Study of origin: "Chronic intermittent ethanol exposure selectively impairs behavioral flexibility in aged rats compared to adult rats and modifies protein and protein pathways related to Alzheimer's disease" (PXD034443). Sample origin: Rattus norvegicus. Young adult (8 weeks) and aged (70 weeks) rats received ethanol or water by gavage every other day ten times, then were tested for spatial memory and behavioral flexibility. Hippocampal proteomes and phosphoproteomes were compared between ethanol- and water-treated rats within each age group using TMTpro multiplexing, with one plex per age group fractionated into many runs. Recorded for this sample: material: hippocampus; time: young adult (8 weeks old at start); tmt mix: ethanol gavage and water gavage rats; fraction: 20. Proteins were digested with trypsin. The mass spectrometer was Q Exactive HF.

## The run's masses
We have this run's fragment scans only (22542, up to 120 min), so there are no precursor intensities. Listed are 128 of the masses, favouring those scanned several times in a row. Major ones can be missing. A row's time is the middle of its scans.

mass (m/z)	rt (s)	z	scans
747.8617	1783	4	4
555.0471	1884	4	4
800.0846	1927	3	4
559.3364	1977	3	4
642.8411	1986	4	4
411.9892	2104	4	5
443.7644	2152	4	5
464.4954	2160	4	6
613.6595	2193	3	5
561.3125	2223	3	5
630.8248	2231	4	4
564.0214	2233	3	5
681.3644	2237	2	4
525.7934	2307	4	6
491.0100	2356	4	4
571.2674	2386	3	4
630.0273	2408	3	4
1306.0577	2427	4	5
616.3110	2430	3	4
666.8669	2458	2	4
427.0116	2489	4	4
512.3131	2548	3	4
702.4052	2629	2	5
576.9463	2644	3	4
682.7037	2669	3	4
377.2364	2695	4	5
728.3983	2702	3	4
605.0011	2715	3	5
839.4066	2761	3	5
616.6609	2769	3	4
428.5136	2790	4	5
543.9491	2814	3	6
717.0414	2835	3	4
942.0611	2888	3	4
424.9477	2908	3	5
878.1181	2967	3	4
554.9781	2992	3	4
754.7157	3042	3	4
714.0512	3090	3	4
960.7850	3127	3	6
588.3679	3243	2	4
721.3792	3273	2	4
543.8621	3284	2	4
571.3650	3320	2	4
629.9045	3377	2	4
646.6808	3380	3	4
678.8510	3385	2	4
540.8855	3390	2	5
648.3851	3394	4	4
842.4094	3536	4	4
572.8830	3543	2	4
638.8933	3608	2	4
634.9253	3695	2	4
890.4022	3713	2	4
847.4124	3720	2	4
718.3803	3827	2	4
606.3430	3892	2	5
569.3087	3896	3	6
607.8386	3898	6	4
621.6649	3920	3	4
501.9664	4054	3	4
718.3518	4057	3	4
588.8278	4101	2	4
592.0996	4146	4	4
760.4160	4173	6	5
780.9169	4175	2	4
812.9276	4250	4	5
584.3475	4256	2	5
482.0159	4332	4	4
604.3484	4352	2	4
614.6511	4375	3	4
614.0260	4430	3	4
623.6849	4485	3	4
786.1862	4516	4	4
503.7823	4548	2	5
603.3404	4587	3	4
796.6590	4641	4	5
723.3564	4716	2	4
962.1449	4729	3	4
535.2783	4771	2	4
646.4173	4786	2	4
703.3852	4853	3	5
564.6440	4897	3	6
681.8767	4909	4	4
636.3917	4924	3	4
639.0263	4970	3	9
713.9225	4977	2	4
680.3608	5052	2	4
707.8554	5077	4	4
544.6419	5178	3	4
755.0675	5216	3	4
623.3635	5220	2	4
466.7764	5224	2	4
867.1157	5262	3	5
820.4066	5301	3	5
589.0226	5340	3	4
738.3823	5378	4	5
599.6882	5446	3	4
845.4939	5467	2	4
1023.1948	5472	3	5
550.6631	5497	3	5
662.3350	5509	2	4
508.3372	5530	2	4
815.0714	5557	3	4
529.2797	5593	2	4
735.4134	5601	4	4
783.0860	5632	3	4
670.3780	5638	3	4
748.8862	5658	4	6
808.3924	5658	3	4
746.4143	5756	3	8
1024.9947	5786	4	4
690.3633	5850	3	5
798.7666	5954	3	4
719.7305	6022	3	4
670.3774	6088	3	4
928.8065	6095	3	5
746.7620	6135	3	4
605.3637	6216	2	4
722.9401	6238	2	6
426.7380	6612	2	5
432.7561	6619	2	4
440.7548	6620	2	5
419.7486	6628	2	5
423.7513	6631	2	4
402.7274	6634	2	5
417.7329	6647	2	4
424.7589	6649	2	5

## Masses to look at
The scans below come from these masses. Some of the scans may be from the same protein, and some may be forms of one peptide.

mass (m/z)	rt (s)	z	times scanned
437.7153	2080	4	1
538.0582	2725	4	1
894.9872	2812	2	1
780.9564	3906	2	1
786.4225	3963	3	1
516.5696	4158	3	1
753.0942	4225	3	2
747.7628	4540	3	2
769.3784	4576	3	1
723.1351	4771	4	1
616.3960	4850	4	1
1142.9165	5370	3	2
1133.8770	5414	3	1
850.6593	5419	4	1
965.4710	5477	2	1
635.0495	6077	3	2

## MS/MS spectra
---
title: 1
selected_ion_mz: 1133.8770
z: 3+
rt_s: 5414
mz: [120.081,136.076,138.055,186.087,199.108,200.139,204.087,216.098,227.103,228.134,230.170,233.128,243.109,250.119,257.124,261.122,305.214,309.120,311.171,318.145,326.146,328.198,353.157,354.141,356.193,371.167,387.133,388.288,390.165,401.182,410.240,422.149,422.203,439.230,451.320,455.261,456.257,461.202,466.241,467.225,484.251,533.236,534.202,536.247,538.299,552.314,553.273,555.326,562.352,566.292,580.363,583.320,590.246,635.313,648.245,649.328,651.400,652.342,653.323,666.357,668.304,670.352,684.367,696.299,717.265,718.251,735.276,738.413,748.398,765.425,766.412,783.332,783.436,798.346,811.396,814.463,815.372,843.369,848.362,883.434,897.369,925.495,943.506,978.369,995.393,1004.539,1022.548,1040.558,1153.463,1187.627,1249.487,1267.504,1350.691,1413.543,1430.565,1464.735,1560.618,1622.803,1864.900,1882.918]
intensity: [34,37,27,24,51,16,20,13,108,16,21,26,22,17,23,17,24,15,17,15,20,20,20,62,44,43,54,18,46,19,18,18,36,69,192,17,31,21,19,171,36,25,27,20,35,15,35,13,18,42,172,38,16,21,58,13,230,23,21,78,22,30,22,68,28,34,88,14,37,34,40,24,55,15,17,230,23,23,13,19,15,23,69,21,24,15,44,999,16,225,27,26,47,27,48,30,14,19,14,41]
Annotated peaks:
* 451.320 = y1+
* 580.363 = y2+
* 651.400 = y3+
* 814.463 = y4+
* 943.506 = y5+
* 1040.558 = y6+
* 1187.627 = y7+
* 1350.691 = y8+
* 1464.735 = y9+
* 1622.803 = y11+
* 1882.918 = y13+
* 186.087 = b2+
* 257.124 = b3+
* 371.167 = b4+
* 484.251 = b5+
* 583.320 = b6+
* 670.352 = b7+
* 783.436 = b8+
* 562.352 = y2-H2O+
* 925.495 = y5-H2O+
* 1022.548 = y6-H2O+
* 1864.900 = y13-H2O+
* 353.157 = b4-H2O+
* 354.141 = b4-NH3+
* 466.241 = b5-H2O+
* 467.225 = b5-NH3+
* 566.292 = b6-NH3+
* 652.342 = b7-H2O+
* 653.323 = b7-NH3+
* 765.425 = b8-H2O+
* 766.412 = b8-NH3+
* 456.257 = a5+
* 555.326 = a6+
* 199.108 = internal-PE-CO
* 200.139 = internal-NI-CO
* 216.098 = internal-TN
* 227.103 = internal-PE
* 228.134 = internal-NI
* 233.128 = internal-PY-CO
* 243.109 = internal-GAN
* 261.122 = internal-PY
* 318.145 = internal-PYG
* 356.193 = internal-GANI
* 387.133 = internal-PEC(+57.02)
* 390.165 = internal-PEY
* 422.149 = internal-C(+57.02)FN
* 461.202 = internal-PEYA
* 533.236 = internal-PYGTN
* 534.202 = internal-PEC(+57.02)F
* 590.246 = internal-PEYAE
* 648.245 = internal-PEC(+57.02)FN
* 696.299 = internal-PYGTNY
* 735.276 = internal-PEC(+57.02)FNS
* 120.081 = Imm-F
* 136.076 = Imm-Y
* 305.214 = intact tag
Interpretation: QGANIVSLPEC(+57.02)FNSPYGTNYFPEYAEK(+304.21) - near certain
Protein: Omega-amidase NIT2 (Nit2, Q497B0)

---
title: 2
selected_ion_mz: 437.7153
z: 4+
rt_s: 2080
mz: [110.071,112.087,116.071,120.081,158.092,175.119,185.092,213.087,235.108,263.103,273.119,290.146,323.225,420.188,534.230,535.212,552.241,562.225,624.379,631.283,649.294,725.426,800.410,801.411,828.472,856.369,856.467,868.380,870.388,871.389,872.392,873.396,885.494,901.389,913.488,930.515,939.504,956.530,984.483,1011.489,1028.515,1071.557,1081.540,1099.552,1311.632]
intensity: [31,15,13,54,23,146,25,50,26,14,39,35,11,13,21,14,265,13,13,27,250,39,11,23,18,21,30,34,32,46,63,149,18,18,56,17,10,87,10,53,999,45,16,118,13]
Annotated peaks:
* 175.119 = y1+
* 290.146 = y2+
* 552.241 = y4+
* 649.294 = y5+
* 624.379 = b2+
* 725.426 = b3+
* 856.467 = b4+
* 913.488 = b5+
* 1028.515 = b6+
* 1099.552 = b7+
* 1311.632 = b9+
* 158.092 = y1-NH3+
* 273.119 = y2-NH3+
* 420.188 = y3-NH3+
* 534.230 = y4-H2O+
* 535.212 = y4-NH3+
* 631.283 = y5-H2O+
* 1011.489 = b6-NH3+
* 1081.540 = b7-H2O+
* 828.472 = a4+
* 885.494 = a5+
* 1071.557 = a7+
* 185.092 = internal-PD-CO
* 213.087 = internal-PD
* 235.108 = internal-DF-CO
* 263.103 = internal-DF
* 112.087 = Imm-R-NH3
* 120.081 = Imm-F
Interpretation: (+304.21)-RYTMGDAPDFDR - near certain
Protein: Glutathione S-transferase Mu 7 (Gstm7, P08009)

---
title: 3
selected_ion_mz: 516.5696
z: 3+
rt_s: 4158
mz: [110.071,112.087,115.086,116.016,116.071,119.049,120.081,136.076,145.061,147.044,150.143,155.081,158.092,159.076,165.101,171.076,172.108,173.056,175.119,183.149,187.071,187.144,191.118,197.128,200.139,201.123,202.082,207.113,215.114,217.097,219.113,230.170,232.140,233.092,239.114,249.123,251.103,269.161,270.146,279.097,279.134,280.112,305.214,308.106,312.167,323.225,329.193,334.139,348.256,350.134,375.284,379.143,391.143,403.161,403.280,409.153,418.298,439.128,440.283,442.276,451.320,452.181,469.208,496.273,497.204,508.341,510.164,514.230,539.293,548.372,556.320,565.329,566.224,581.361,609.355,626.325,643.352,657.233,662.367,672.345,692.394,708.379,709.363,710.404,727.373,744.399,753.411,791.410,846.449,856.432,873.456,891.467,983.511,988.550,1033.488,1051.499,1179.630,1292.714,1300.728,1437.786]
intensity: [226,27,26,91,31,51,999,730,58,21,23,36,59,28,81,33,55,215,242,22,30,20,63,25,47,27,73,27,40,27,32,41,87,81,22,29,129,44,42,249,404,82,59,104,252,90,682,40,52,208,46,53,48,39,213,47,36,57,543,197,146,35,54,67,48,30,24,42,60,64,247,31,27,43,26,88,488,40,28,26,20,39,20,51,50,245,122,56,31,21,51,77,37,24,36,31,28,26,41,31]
Annotated peaks:
* 175.119 = y1+
* 232.140 = y2+
* 329.193 = y3+
* 165.101 = y3++
* 442.276 = y4+
* 556.320 = y5+
* 643.352 = y6+
* 744.399 = y7+
* 891.467 = y8+
* 1051.499 = y9+
* 279.097 = b2+
* 350.134 = b3+
* 497.204 = b4+
* 657.233 = b5+
* 158.092 = y1-NH3+
* 215.114 = y2-NH3+
* 312.167 = y3-NH3+
* 539.293 = y5-NH3+
* 626.325 = y6-NH3+
* 727.373 = y7-NH3+
* 873.456 = y8-H2O+
* 1033.488 = y9-H2O+
* 251.103 = a2+
* 469.208 = a4+
* 155.081 = internal-PG
* 159.076 = internal-DA-CO
* 187.071 = internal-DA
* 191.118 = internal-AF-CO
* 202.082 = internal-SN
* 219.113 = internal-AF
* 249.123 = internal-FT
* 280.112 = internal-FC(+57.02)-CO
* 308.106 = internal-FC(+57.02)
* 334.139 = internal-DAF
* 379.143 = internal-AFC(+57.02)
* 391.143 = internal-C(+57.02)FT-H2O
* 409.153 = internal-C(+57.02)FT
* 112.087 = Imm-R-NH3
* 120.081 = Imm-F
* 136.076 = Imm-Y
Interpretation: YDAFC(+57.02)FTSNLPGR - near certain
Protein: Hyaluronan and proteoglycan link protein 4 (Hapln4, A0ABK0LGA2)

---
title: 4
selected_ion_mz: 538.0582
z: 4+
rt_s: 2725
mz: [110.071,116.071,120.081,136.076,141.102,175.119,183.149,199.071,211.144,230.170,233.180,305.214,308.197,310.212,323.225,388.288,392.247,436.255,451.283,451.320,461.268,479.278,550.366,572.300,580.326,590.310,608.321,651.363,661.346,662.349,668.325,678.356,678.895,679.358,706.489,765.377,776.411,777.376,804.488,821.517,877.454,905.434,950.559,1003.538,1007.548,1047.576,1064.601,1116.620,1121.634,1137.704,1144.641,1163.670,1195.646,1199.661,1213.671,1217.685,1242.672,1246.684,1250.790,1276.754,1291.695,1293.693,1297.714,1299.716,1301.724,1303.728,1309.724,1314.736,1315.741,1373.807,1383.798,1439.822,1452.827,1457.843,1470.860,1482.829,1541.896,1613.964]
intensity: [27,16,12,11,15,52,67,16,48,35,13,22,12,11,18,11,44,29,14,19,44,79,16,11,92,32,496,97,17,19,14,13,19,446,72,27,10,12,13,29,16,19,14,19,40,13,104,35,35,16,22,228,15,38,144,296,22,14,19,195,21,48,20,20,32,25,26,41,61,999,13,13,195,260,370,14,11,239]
Annotated peaks:
* 175.119 = y1+
* 706.489 = y3+
* 821.517 = y4+
* 950.559 = y5+
* 1064.601 = y6+
* 1163.670 = y7+
* 1276.754 = y8+
* 1373.807 = y9+
* 1470.860 = y10+
* 1541.896 = y11+
* 392.247 = b1+
* 479.278 = b2+
* 608.321 = b3+
* 679.358 = b4+
* 776.411 = b5+
* 1199.661 = b9+
* 804.488 = y4-NH3+
* 1047.576 = y6-NH3+
* 678.895 = y9-NH3++
* 461.268 = b2-H2O+
* 590.310 = b3-H2O+
* 661.346 = b4-H2O+
* 451.283 = a2+
* 580.326 = a3+
* 651.363 = a4+
* 183.149 = internal-PL-CO
* 211.144 = internal-PL
* 308.197 = internal-PPL
* 310.212 = internal-PLV
* 668.325 = internal-PLVNED
* 305.214 = intact tag
Interpretation: (+304.21)-SSEAPPLVNEDVK(+304.21)R - near certain
Protein: Dolichyl-diphosphooligosaccharide--protein glycosyltransferase subunit 1 (Rpn1, P07153)

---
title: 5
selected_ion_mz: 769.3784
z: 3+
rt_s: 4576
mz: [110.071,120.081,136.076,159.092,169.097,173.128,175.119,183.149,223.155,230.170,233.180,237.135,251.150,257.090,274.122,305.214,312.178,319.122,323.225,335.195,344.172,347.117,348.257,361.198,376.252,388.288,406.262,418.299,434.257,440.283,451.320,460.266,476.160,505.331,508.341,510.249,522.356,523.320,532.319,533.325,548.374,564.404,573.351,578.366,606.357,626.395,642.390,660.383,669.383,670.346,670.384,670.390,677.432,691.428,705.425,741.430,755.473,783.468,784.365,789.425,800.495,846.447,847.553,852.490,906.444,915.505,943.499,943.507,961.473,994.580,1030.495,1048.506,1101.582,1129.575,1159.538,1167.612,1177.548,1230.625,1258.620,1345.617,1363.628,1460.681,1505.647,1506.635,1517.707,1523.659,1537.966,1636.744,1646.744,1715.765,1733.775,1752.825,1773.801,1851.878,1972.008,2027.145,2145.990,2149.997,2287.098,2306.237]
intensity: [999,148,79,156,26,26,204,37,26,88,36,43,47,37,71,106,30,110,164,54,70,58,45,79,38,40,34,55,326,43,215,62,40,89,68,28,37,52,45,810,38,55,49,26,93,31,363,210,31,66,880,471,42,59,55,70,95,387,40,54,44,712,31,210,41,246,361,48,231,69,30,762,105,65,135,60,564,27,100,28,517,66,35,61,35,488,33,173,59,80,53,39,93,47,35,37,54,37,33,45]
Annotated peaks:
* 175.119 = y1+
* 361.198 = y2+
* 460.266 = y3+
* 573.351 = y4+
* 660.383 = y5+
* 789.425 = y6+
* 846.447 = y7+
* 961.473 = y8+
* 1048.506 = y9+
* 1177.548 = y10+
* 1363.628 = y11+
* 1523.659 = y12+
* 1636.744 = y13+
* 1773.801 = y14+
* 434.257 = b1+
* 533.325 = b2+
* 670.384 = b3+
* 783.468 = b4+
* 943.499 = b5+
* 1129.575 = b6+
* 1258.620 = b7+
* 1460.681 = b9+
* 1517.707 = b10+
* 1646.744 = b11+
* 1733.775 = b12+
* 344.172 = y2-NH3+
* 1030.495 = y9-H2O+
* 1159.538 = y10-H2O+
* 1345.617 = y11-H2O+
* 1505.647 = y12-H2O+
* 1506.635 = y12-NH3+
* 1715.765 = b12-H2O+
* 406.262 = a1+
* 505.331 = a2+
* 642.390 = a3+
* 755.473 = a4+
* 915.505 = a5+
* 1101.582 = a6+
* 1230.625 = a7+
* 223.155 = internal-HL-CO
* 237.135 = internal-VH
* 251.150 = internal-HL
* 274.122 = internal-LC(+57.02)
* 319.122 = internal-C(+57.02)W-CO
* 347.117 = internal-C(+57.02)W
* 476.160 = internal-C(+57.02)WE
* 510.249 = internal-VHLC(+57.02)
* 110.071 = Imm-H
* 159.092 = Imm-W
* 305.214 = intact tag
Interpretation: (+304.21)-EVHLC(+57.02)WESDGESLVWR - near certain
Protein: Alpha-mannosidase 2C1 (Man2c1, P21139)

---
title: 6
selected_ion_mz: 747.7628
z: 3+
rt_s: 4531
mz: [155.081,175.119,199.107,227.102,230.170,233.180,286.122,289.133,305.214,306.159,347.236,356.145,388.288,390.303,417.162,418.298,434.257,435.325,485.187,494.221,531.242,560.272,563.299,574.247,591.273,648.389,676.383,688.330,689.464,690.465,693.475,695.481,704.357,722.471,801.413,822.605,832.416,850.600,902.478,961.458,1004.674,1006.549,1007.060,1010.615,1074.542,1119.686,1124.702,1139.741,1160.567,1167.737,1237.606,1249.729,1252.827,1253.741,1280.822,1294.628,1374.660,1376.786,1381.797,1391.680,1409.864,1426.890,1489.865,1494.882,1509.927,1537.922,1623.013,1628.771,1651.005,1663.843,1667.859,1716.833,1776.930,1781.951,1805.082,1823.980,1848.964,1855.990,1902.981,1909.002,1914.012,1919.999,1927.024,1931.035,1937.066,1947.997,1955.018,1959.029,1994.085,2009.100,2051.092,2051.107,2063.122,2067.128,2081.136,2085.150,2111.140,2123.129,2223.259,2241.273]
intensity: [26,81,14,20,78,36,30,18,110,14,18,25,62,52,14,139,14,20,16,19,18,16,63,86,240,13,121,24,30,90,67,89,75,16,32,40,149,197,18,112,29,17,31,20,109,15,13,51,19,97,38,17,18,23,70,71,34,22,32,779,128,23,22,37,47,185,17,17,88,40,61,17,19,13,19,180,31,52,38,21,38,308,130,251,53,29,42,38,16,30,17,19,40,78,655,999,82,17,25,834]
Annotated peaks:
* 175.119 = y1+
* 306.159 = y2+
* 494.221 = y4+
* 591.273 = y5+
* 704.357 = y6+
* 832.416 = y7+
* 961.458 = y8+
* 1074.542 = y9+
* 1237.606 = y10+
* 1294.628 = y11+
* 1391.680 = y12+
* 1823.980 = y13+
* 418.298 = b1+
* 850.600 = b2+
* 1004.674 = b4+
* 1167.737 = b5+
* 1280.822 = b6+
* 1409.864 = b7+
* 1537.922 = b8+
* 1651.005 = b9+
* 1805.082 = b11+
* 289.133 = y2-NH3+
* 574.247 = y5-NH3+
* 1374.660 = y12-NH3+
* 390.303 = a1+
* 822.605 = a2+
* 1139.741 = a5+
* 1252.827 = a6+
* 1509.927 = a8+
* 1623.013 = a9+
* 2241.273 = precursor+
* 286.122 = internal-PGM
* 417.162 = internal-PGMM
* 560.272 = internal-PGYLE
* 688.330 = internal-PGYLEQ
* 305.214 = intact tag
Interpretation: (+304.21)-LK(+304.21)PGYLEQLPGMMR - near certain
Protein: Glutathione S-transferase Mu 7 (Gstm7, P08009)

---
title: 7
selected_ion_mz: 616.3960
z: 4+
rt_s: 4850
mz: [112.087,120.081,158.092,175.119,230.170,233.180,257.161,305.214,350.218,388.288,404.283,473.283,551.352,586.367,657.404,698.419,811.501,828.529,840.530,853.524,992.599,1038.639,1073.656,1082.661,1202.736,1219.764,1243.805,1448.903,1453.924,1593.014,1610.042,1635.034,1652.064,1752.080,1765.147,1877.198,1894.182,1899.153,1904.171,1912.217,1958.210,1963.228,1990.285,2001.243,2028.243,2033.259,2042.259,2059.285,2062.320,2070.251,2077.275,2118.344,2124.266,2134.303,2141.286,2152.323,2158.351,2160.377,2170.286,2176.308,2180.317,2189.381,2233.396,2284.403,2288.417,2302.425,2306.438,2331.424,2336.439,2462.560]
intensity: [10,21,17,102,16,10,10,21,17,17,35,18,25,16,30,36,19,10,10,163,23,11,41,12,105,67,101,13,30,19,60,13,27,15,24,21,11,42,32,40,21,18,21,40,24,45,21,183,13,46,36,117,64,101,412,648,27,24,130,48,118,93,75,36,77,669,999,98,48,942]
Annotated peaks:
* 175.119 = y1+
* 473.283 = y5+
* 586.367 = y6+
* 657.404 = y7+
* 853.524 = y9+
* 1219.764 = y12+
* 1652.064 = y13+
* 1765.147 = y14+
* 1912.217 = y15+
* 2059.285 = y16+
* 404.283 = b1+
* 551.352 = b2+
* 698.419 = b3+
* 811.501 = b4+
* 1243.805 = b5+
* 1610.042 = b8+
* 1877.198 = b11+
* 1990.285 = b12+
* 2118.344 = b14+
* 2189.381 = b15+
* 158.092 = y1-NH3+
* 257.161 = y2-NH3+
* 992.599 = y10-NH3+
* 1202.736 = y12-NH3+
* 1635.034 = y13-NH3+
* 2042.259 = y16-NH3+
* 1593.014 = b8-NH3+
* 2462.560 = precursor+
* 840.530 = internal-FFLK(+304.21)
* 112.087 = Imm-R-NH3
* 120.081 = Imm-F
* 305.214 = intact tag
Interpretation: (+304.21)-VFFLK(+304.21)PLRPVALAGAVR - near certain
Protein: Hyaluronan and proteoglycan link protein 4 (Hapln4, A0ABK0LGA2)

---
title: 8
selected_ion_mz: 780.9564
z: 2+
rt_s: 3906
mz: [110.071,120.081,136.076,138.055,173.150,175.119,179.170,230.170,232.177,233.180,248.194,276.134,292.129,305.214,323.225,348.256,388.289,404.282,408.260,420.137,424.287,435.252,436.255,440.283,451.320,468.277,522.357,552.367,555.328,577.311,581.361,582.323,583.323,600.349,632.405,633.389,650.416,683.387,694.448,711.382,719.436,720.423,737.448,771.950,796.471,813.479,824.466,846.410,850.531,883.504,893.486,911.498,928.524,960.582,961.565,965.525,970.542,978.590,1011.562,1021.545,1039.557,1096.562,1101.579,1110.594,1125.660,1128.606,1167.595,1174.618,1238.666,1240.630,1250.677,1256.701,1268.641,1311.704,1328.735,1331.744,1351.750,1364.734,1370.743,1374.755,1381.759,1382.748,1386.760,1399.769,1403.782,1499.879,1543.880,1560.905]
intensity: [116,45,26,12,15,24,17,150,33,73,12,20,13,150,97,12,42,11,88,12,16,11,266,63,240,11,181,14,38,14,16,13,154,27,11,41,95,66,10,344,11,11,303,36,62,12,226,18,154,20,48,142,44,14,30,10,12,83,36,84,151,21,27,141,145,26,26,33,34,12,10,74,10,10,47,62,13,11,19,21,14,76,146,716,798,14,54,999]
Annotated peaks:
* 451.320 = y1+
* 522.357 = y2+
* 650.416 = y3+
* 737.448 = y4+
* 850.531 = y5+
* 978.590 = y6+
* 1125.660 = y7+
* 436.255 = b1+
* 583.323 = b2+
* 711.382 = b3+
* 824.466 = b4+
* 911.498 = b5+
* 1039.557 = b6+
* 1110.594 = b7+
* 632.405 = y3-H2O+
* 633.389 = y3-NH3+
* 719.436 = y4-H2O+
* 720.423 = y4-NH3+
* 960.582 = y6-H2O+
* 961.565 = y6-NH3+
* 893.486 = b5-H2O+
* 1021.545 = b6-H2O+
* 408.260 = a1+
* 555.328 = a2+
* 683.387 = a3+
* 796.471 = a4+
* 883.504 = a5+
* 1011.562 = a6+
* 771.950 = precursor-H2O++
* 1560.905 = precursor+
* 276.134 = internal-FQ
* 120.081 = Imm-F
* 305.214 = intact tag
Interpretation: (+304.21)-MFQLSQAK(+304.21) - near certain
Protein: Alpha-mannosidase 2C1 (Man2c1, P21139)

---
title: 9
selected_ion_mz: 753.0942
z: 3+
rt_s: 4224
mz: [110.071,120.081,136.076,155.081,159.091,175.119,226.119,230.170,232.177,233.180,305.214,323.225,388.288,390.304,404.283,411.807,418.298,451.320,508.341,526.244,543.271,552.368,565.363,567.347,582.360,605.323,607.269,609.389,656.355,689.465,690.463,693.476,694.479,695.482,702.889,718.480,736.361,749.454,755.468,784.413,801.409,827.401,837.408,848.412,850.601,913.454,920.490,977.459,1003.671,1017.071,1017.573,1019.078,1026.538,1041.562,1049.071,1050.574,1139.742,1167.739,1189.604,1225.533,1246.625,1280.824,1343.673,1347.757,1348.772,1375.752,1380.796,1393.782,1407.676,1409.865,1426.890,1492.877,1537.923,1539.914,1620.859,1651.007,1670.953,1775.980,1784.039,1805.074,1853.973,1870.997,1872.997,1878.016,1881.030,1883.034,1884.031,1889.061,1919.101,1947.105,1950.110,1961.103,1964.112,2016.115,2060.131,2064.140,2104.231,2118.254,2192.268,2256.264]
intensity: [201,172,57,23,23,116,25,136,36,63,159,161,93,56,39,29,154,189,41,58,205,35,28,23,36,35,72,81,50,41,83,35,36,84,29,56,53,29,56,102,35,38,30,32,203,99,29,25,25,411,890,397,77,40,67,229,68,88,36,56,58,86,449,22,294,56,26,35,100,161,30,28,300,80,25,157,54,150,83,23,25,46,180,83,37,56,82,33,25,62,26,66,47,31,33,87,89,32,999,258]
Relative to scan 6, this peptide measures about 15.99 Da heavier. Recurring here: that scan's b2+, b5+, b6+, b7+, b8+, b9+, b11+ and y1+. Moved by the same mass: that scan's y5+ to 607.269, y7+ to 848.412, y8+ to 977.459, y12+ to 1407.676.
Annotated peaks:
* 175.119 = y1+
* 607.269 = y5+
* 848.412 = y7+
* 977.459 = y8+
* 1407.676 = y12+
* 920.490 = y13++
* 418.298 = b1+
* 850.601 = b2+
* 1167.739 = b5+
* 1280.824 = b6+
* 1409.865 = b7+
* 1537.923 = b8+
* 1651.007 = b9+
* 1805.074 = b11+
* 543.271 = y5-CH4SO+
* 656.355 = y6-CH4SO+
* 784.413 = y7-CH4SO+
* 913.454 = y8-CH4SO+
* 1026.538 = y9-CH4SO+
* 1189.604 = y10-CH4SO+
* 1246.625 = y11-CH4SO+
* 1343.673 = y12-CH4SO+
* 1775.980 = y13-CH4SO+
* 390.304 = a1+
* 1139.742 = a5+
* 136.076 = Imm-Y
* 305.214 = intact tag
Interpretation: (+304.21)-LK(+304.21)PGYLEQLPGM(+15.99)MR - toss-up or (+304.21)-LK(+304.21)PGYLEQLPGMM(+15.99)R - toss-up
Protein: Glutathione S-transferase Mu 7 (Gstm7, P08009)

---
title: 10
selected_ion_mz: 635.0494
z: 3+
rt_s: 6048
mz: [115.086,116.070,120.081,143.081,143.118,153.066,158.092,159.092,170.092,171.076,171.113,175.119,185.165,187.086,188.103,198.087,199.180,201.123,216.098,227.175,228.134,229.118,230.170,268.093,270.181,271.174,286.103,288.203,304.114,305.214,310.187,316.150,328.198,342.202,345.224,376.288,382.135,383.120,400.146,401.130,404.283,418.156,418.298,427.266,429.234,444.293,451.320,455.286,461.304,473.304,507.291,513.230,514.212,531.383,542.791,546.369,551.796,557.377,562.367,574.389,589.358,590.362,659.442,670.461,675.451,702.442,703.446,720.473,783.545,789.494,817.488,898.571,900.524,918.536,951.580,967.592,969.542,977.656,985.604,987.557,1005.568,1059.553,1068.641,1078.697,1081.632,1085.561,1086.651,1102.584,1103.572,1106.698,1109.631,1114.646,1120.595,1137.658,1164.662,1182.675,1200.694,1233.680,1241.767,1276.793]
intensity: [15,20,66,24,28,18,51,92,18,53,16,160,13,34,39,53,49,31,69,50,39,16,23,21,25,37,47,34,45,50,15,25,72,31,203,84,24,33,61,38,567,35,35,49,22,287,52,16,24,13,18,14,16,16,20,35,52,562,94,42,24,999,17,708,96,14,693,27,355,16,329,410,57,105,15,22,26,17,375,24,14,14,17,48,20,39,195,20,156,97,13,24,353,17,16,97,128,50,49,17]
Annotated peaks:
* 175.119 = y1+
* 288.203 = y2+
* 345.224 = y3+
* 444.293 = y4+
* 557.377 = y5+
* 670.461 = y6+
* 783.545 = y7+
* 898.571 = y8+
* 985.604 = y9+
* 1086.651 = y10+
* 1200.694 = y11+
* 404.283 = b1+
* 590.362 = b2+
* 703.446 = b3+
* 817.488 = b4+
* 918.536 = b5+
* 1005.568 = b6+
* 1120.595 = b7+
* 1233.680 = b8+
* 158.092 = y1-NH3+
* 271.174 = y2-NH3+
* 328.198 = y3-NH3+
* 427.266 = y4-NH3+
* 967.592 = y9-H2O+
* 1068.641 = y10-H2O+
* 1182.675 = y11-H2O+
* 900.524 = b5-H2O+
* 987.557 = b6-H2O+
* 1102.584 = b7-H2O+
* 1103.572 = b7-NH3+
* 376.288 = a1+
* 562.367 = a2+
* 675.451 = a3+
* 789.494 = a4+
* 143.118 = internal-GL-CO
* 171.113 = internal-GL
* 188.103 = internal-NT-CO
* 198.087 = internal-NT-H2O
* 199.180 = internal-II-CO
* 201.123 = internal-DI-CO
* 216.098 = internal-NT
* 227.175 = internal-II
* 228.134 = internal-IN
* 229.118 = internal-DI
* 270.181 = internal-LVG
* 286.103 = internal-TSD-H2O
* 304.114 = internal-TSD
* 316.150 = internal-SDI
* 342.202 = internal-DII
* 418.156 = internal-NTSD
* 429.234 = internal-SDII
* 455.286 = internal-DIIL
* 159.092 = Imm-W
* 305.214 = intact tag
Interpretation: (+304.21)-VWINTSDIILVGLR - near certain
Protein: Eukaryotic translation initiation factor 4C (Eif1ax, A0A8I6GJ49)

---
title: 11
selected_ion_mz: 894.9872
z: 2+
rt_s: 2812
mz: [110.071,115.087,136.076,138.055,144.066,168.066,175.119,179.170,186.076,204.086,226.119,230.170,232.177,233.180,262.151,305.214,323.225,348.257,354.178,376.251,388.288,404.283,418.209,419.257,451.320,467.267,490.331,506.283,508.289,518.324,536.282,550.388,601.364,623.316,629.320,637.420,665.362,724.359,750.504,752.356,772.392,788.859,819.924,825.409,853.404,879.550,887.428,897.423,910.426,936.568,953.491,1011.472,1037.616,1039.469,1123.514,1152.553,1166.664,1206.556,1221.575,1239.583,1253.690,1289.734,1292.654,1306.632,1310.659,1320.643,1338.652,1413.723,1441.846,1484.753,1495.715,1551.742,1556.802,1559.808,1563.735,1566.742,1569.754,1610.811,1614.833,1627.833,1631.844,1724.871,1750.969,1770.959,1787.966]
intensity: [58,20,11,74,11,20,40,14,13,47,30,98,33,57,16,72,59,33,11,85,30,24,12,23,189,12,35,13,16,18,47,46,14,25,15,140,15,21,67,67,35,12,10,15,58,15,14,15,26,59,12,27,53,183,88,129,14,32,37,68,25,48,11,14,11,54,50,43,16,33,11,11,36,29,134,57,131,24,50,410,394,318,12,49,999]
Annotated peaks:
* 451.320 = y1+
* 550.388 = y2+
* 637.420 = y3+
* 750.504 = y4+
* 879.550 = y5+
* 936.568 = y6+
* 1037.616 = y7+
* 1166.664 = y8+
* 1253.690 = y9+
* 1413.723 = y10+
* 376.251 = b1+
* 536.282 = b2+
* 623.316 = b3+
* 752.356 = b4+
* 853.404 = b5+
* 910.426 = b6+
* 1039.469 = b7+
* 1152.553 = b8+
* 1239.583 = b9+
* 1338.652 = b10+
* 1221.575 = b9-H2O+
* 1320.643 = b10-H2O+
* 348.257 = a1+
* 508.289 = a2+
* 724.359 = a4+
* 825.409 = a5+
* 1011.472 = a7+
* 1310.659 = a10+
* 305.214 = intact tag
Interpretation: (+304.21)-AC(+57.02)SETGEISVK(+304.21) - near certain
Protein: Mitochondria-localized glutamic acid-rich protein (Mgarp, D4A4W7)

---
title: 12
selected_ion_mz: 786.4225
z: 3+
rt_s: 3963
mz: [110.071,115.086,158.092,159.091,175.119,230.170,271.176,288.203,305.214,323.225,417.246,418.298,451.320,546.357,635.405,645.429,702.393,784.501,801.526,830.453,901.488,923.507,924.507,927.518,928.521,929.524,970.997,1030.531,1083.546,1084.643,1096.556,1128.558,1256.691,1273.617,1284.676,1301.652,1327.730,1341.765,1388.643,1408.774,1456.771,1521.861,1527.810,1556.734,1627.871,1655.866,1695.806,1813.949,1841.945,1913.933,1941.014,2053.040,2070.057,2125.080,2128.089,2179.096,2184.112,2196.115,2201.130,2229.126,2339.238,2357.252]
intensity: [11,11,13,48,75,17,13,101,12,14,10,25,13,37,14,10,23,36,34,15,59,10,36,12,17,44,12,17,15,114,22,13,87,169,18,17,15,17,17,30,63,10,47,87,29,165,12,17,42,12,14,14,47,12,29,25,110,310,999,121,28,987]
Annotated peaks:
* 175.119 = y1+
* 288.203 = y2+
* 417.246 = y3+
* 702.393 = y5+
* 830.453 = y6+
* 901.488 = y7+
* 1030.531 = y8+
* 1273.617 = y11+
* 1388.643 = y12+
* 1556.734 = y14+
* 418.298 = b1+
* 546.357 = b2+
* 645.429 = b3+
* 801.526 = b4+
* 1084.643 = b7+
* 1256.691 = b9+
* 1327.730 = b10+
* 1456.771 = b11+
* 1527.810 = b12+
* 1655.866 = b13+
* 1841.945 = b14+
* 1941.014 = b15+
* 2070.057 = b16+
* 158.092 = y1-NH3+
* 271.176 = y2-NH3+
* 1695.806 = y15-NH3+
* 784.501 = b4-NH3+
* 2053.040 = b16-NH3+
* 1627.871 = a13+
* 1813.949 = a14+
* 2357.252 = precursor+
* 159.091 = Imm-W
* 305.214 = intact tag
Interpretation: (+304.21)-LQVRPADGDAEAQWVEIR - near certain
Protein: D-aminoacyl-tRNA deacylase 2 (Dtd2, A6HBI1)

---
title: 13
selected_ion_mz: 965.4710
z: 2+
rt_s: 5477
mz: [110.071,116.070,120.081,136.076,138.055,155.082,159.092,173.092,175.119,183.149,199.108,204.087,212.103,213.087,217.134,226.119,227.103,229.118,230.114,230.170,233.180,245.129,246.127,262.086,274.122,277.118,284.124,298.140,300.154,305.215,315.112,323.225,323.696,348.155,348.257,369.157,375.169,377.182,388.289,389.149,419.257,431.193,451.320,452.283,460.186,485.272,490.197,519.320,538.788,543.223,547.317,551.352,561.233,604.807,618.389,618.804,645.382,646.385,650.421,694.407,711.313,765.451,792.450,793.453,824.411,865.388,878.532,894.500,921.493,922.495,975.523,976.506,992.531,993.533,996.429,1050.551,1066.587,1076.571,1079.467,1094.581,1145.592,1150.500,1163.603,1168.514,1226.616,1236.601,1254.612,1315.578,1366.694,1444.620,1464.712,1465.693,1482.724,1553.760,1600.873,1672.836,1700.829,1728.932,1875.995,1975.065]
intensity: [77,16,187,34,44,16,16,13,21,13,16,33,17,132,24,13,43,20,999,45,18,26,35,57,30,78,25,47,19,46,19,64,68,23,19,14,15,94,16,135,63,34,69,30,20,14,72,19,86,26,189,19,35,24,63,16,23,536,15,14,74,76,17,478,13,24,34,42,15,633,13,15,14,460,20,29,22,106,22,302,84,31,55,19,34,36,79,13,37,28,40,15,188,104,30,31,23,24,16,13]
Annotated peaks:
* 230.114 = y2+
* 377.182 = y3+
* 419.257 = b1+
* 547.317 = b2+
* 646.385 = b3+
* 793.453 = b4+
* 922.495 = b5+
* 993.533 = b6+
* 1094.581 = b7+
* 1254.612 = b8+
* 1482.724 = b10+
* 1553.760 = b11+
* 1700.829 = b12+
* 212.103 = y2-H2O+
* 213.087 = y2-NH3+
* 431.193 = y4-NH3+
* 975.523 = b6-H2O+
* 976.506 = b6-NH3+
* 1076.571 = b7-H2O+
* 1236.601 = b8-H2O+
* 1464.712 = b10-H2O+
* 1465.693 = b10-NH3+
* 519.320 = a2+
* 618.389 = a3+
* 894.500 = a5+
* 1066.587 = a7+
* 1226.616 = a8+
* 1672.836 = a12+
* 155.082 = internal-AT-H2O
* 173.092 = internal-AT
* 217.134 = internal-FP-CO
* 229.118 = internal-LD
* 245.129 = internal-FP
* 246.127 = internal-C(+57.02)L-CO
* 262.086 = internal-TC(+57.02)
* 274.122 = internal-C(+57.02)L
* 277.118 = internal-FE
* 300.154 = internal-LDA
* 348.155 = internal-FEA
* 375.169 = internal-TC(+57.02)L
* 389.149 = internal-C(+57.02)LD
* 460.186 = internal-C(+57.02)LDA
* 490.197 = internal-TC(+57.02)LD
* 120.081 = Imm-F
* 305.215 = intact tag
Interpretation: (+304.21)-NQVFEATC(+57.02)LDAFPN - near certain
Protein: Glutathione S-transferase Mu 7 (Gstm7, P08009)

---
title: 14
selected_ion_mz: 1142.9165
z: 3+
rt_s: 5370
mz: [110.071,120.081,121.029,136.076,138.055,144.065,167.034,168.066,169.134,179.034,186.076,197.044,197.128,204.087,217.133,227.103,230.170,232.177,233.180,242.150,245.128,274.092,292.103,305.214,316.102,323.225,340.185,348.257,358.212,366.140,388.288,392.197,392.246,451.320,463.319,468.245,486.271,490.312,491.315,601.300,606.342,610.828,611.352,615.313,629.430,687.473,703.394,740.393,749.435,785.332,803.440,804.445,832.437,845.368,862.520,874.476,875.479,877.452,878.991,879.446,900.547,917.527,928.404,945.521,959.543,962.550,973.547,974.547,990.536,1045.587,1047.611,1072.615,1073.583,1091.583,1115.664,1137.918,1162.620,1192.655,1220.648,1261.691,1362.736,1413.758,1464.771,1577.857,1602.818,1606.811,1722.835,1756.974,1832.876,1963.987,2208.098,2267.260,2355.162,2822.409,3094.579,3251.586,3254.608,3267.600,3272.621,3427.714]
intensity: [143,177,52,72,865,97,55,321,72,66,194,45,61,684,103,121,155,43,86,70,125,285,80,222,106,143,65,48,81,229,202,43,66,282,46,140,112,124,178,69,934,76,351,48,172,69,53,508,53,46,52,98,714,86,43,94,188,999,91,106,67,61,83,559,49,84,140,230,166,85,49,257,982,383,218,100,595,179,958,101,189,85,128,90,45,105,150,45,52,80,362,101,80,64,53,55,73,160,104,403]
Annotated peaks: no assignments
Interpretation: no peptide assigned

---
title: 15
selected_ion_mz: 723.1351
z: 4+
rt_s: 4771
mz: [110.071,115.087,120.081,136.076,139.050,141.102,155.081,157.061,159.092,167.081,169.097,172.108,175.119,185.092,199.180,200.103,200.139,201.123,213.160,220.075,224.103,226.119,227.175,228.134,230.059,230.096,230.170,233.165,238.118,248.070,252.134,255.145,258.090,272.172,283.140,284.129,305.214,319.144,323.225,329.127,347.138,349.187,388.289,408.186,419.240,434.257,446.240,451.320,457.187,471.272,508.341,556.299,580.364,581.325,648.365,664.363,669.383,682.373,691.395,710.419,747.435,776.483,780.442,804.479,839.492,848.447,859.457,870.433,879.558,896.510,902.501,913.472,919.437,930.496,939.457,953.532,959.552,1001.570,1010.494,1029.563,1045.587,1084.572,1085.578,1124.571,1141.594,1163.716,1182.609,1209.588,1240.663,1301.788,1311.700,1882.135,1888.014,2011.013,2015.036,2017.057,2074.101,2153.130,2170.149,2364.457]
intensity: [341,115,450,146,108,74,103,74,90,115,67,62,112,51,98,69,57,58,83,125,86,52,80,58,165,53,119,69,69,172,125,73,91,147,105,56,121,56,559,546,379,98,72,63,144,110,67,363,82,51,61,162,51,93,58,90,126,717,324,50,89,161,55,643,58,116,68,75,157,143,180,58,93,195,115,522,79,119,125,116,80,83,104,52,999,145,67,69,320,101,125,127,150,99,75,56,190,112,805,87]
Annotated peaks:
* 175.119 = y1+
* 272.172 = y2+
* 419.240 = y3+
* 556.299 = y4+
* 669.383 = y5+
* 839.492 = y7+
* 896.510 = y8+
* 953.532 = y9+
* 1084.572 = y10+
* 1141.594 = y11+
* 1240.663 = y12+
* 1311.700 = y13+
* 255.145 = y2-NH3+
* 1124.571 = y11-NH3+
* 228.134 = internal-AVG
* 283.140 = internal-PGQ
* 110.071 = Imm-H
* 120.081 = Imm-F
* 305.214 = intact tag
* 1085.578 = y10+ M+1
Interpretation: (+304.21)-C(+57.02)SVLLFPGQGSQAVGMGGGLLHFPR - near certain
Protein: Malonyl-CoA-acyl carrier protein transacylase (Mcat, D3ZPF2)

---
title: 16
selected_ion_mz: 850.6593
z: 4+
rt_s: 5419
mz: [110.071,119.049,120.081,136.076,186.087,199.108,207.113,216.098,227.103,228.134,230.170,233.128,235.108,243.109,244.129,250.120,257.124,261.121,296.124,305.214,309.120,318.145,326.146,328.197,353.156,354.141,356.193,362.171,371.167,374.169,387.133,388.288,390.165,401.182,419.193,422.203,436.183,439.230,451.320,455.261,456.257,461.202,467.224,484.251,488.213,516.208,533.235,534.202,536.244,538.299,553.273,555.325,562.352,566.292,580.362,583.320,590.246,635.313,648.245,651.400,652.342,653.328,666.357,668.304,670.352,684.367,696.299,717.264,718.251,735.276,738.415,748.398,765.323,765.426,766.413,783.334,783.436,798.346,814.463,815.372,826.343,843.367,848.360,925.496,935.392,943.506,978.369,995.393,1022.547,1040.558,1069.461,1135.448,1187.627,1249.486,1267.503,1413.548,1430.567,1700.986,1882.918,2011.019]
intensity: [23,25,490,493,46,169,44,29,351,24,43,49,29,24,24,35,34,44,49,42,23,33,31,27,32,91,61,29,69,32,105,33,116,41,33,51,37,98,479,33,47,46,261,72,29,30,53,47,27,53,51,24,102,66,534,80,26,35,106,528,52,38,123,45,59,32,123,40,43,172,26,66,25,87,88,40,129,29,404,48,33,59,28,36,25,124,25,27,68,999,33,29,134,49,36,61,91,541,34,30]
Same neutral mass as scan 1, in a different charge state and at about the same time. The peaks in common include scan 1's y1+, y2+, y3+, y4+, y5+, y6+, y7+ and y13+.
Annotated peaks:
* 451.320 = y1+
* 580.362 = y2+
* 651.400 = y3+
* 814.463 = y4+
* 943.506 = y5+
* 1040.558 = y6+
* 1187.627 = y7+
* 1882.918 = y13+
* 186.087 = b2+
* 257.124 = b3+
* 371.167 = b4+
* 484.251 = b5+
* 583.320 = b6+
* 670.352 = b7+
* 783.436 = b8+
* 562.352 = y2-H2O+
* 925.496 = y5-H2O+
* 1022.547 = y6-H2O+
* 353.156 = b4-H2O+
* 354.141 = b4-NH3+
* 467.224 = b5-NH3+
* 566.292 = b6-NH3+
* 652.342 = b7-H2O+
* 653.328 = b7-NH3+
* 765.426 = b8-H2O+
* 766.413 = b8-NH3+
* 456.257 = a5+
* 555.325 = a6+
* 199.108 = internal-PE-CO
* 207.113 = internal-YA-CO
* 216.098 = internal-TN
* 227.103 = internal-PE
* 228.134 = internal-NI
* 235.108 = internal-YA
* 243.109 = internal-GAN
* 318.145 = internal-PYG
* 356.193 = internal-GANI
* 374.169 = internal-FPE
* 387.133 = internal-PEC(+57.02)
* 390.165 = internal-PEY
* 419.193 = internal-PYGT
* 436.183 = internal-YGTN
* 461.202 = internal-PEYA
* 533.235 = internal-PYGTN
* 534.202 = internal-PEC(+57.02)F
* 590.246 = internal-PEYAE
* 648.245 = internal-PEC(+57.02)FN
* 696.299 = internal-PYGTNY
* 735.276 = internal-PEC(+57.02)FNS
* 120.081 = Imm-F
* 136.076 = Imm-Y
* 305.214 = intact tag
Interpretation: QGANIVSLPEC(+57.02)FNSPYGTNYFPEYAEK(+304.21) - near certain
Protein: Omega-amidase NIT2 (Nit2, Q497B0)

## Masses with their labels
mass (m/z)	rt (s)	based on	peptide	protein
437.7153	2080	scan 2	(+304.21)-RYTMGDAPDFDR	Gstm7
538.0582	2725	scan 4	(+304.21)-SSEAPPLVNEDVK(+304.21)R	Rpn1
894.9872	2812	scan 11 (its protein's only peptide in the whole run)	(+304.21)-AC(+57.02)SETGEISVK(+304.21)	Mgarp (rests on one peptide)
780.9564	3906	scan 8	(+304.21)-MFQLSQAK(+304.21)	Man2c1
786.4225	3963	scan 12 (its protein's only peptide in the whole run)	(+304.21)-LQVRPADGDAEAQWVEIR	Dtd2 (rests on one peptide)
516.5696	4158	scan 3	YDAFC(+57.02)FTSNLPGR	Hapln4
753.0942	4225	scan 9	(+304.21)-LK(+304.21)PGYLEQLPGM(+15.99)MR (site uncertain)	Gstm7
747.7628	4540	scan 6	(+304.21)-LK(+304.21)PGYLEQLPGMMR	Gstm7
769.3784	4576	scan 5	(+304.21)-EVHLC(+57.02)WESDGESLVWR	Man2c1
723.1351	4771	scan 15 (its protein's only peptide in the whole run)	(+304.21)-C(+57.02)SVLLFPGQGSQAVGMGGGLLHFPR	Mcat (rests on one peptide)
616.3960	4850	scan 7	(+304.21)-VFFLK(+304.21)PLRPVALAGAVR	Hapln4
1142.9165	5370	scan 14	unknown	-
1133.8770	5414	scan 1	QGANIVSLPEC(+57.02)FNSPYGTNYFPEYAEK(+304.21)	Nit2
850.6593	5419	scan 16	QGANIVSLPEC(+57.02)FNSPYGTNYFPEYAEK(+304.21)	Nit2
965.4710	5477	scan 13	(+304.21)-NQVFEATC(+57.02)LDAFPN	Gstm7
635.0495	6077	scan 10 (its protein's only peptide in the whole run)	(+304.21)-VWINTSDIILVGLR	Eif1ax (rests on one peptide)

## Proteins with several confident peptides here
- Scans 2, 6, 9 and 13: 3 peptides of Glutathione S-transferase Mu 7 (Gstm7, P08009). These scans cover residues 32-43, 123-136 and 167-180 of its 218 residues.
- Scans 3 and 7: 2 peptides of Hyaluronan and proteoglycan link protein 4 (Hapln4, A0ABK0LGA2). These scans cover residues 369-398 of its 509 residues.
- Scans 5 and 8: 2 peptides of Alpha-mannosidase 2C1 (Man2c1, P21139). These scans cover residues 95-110 and 169-176 of its 1040 residues.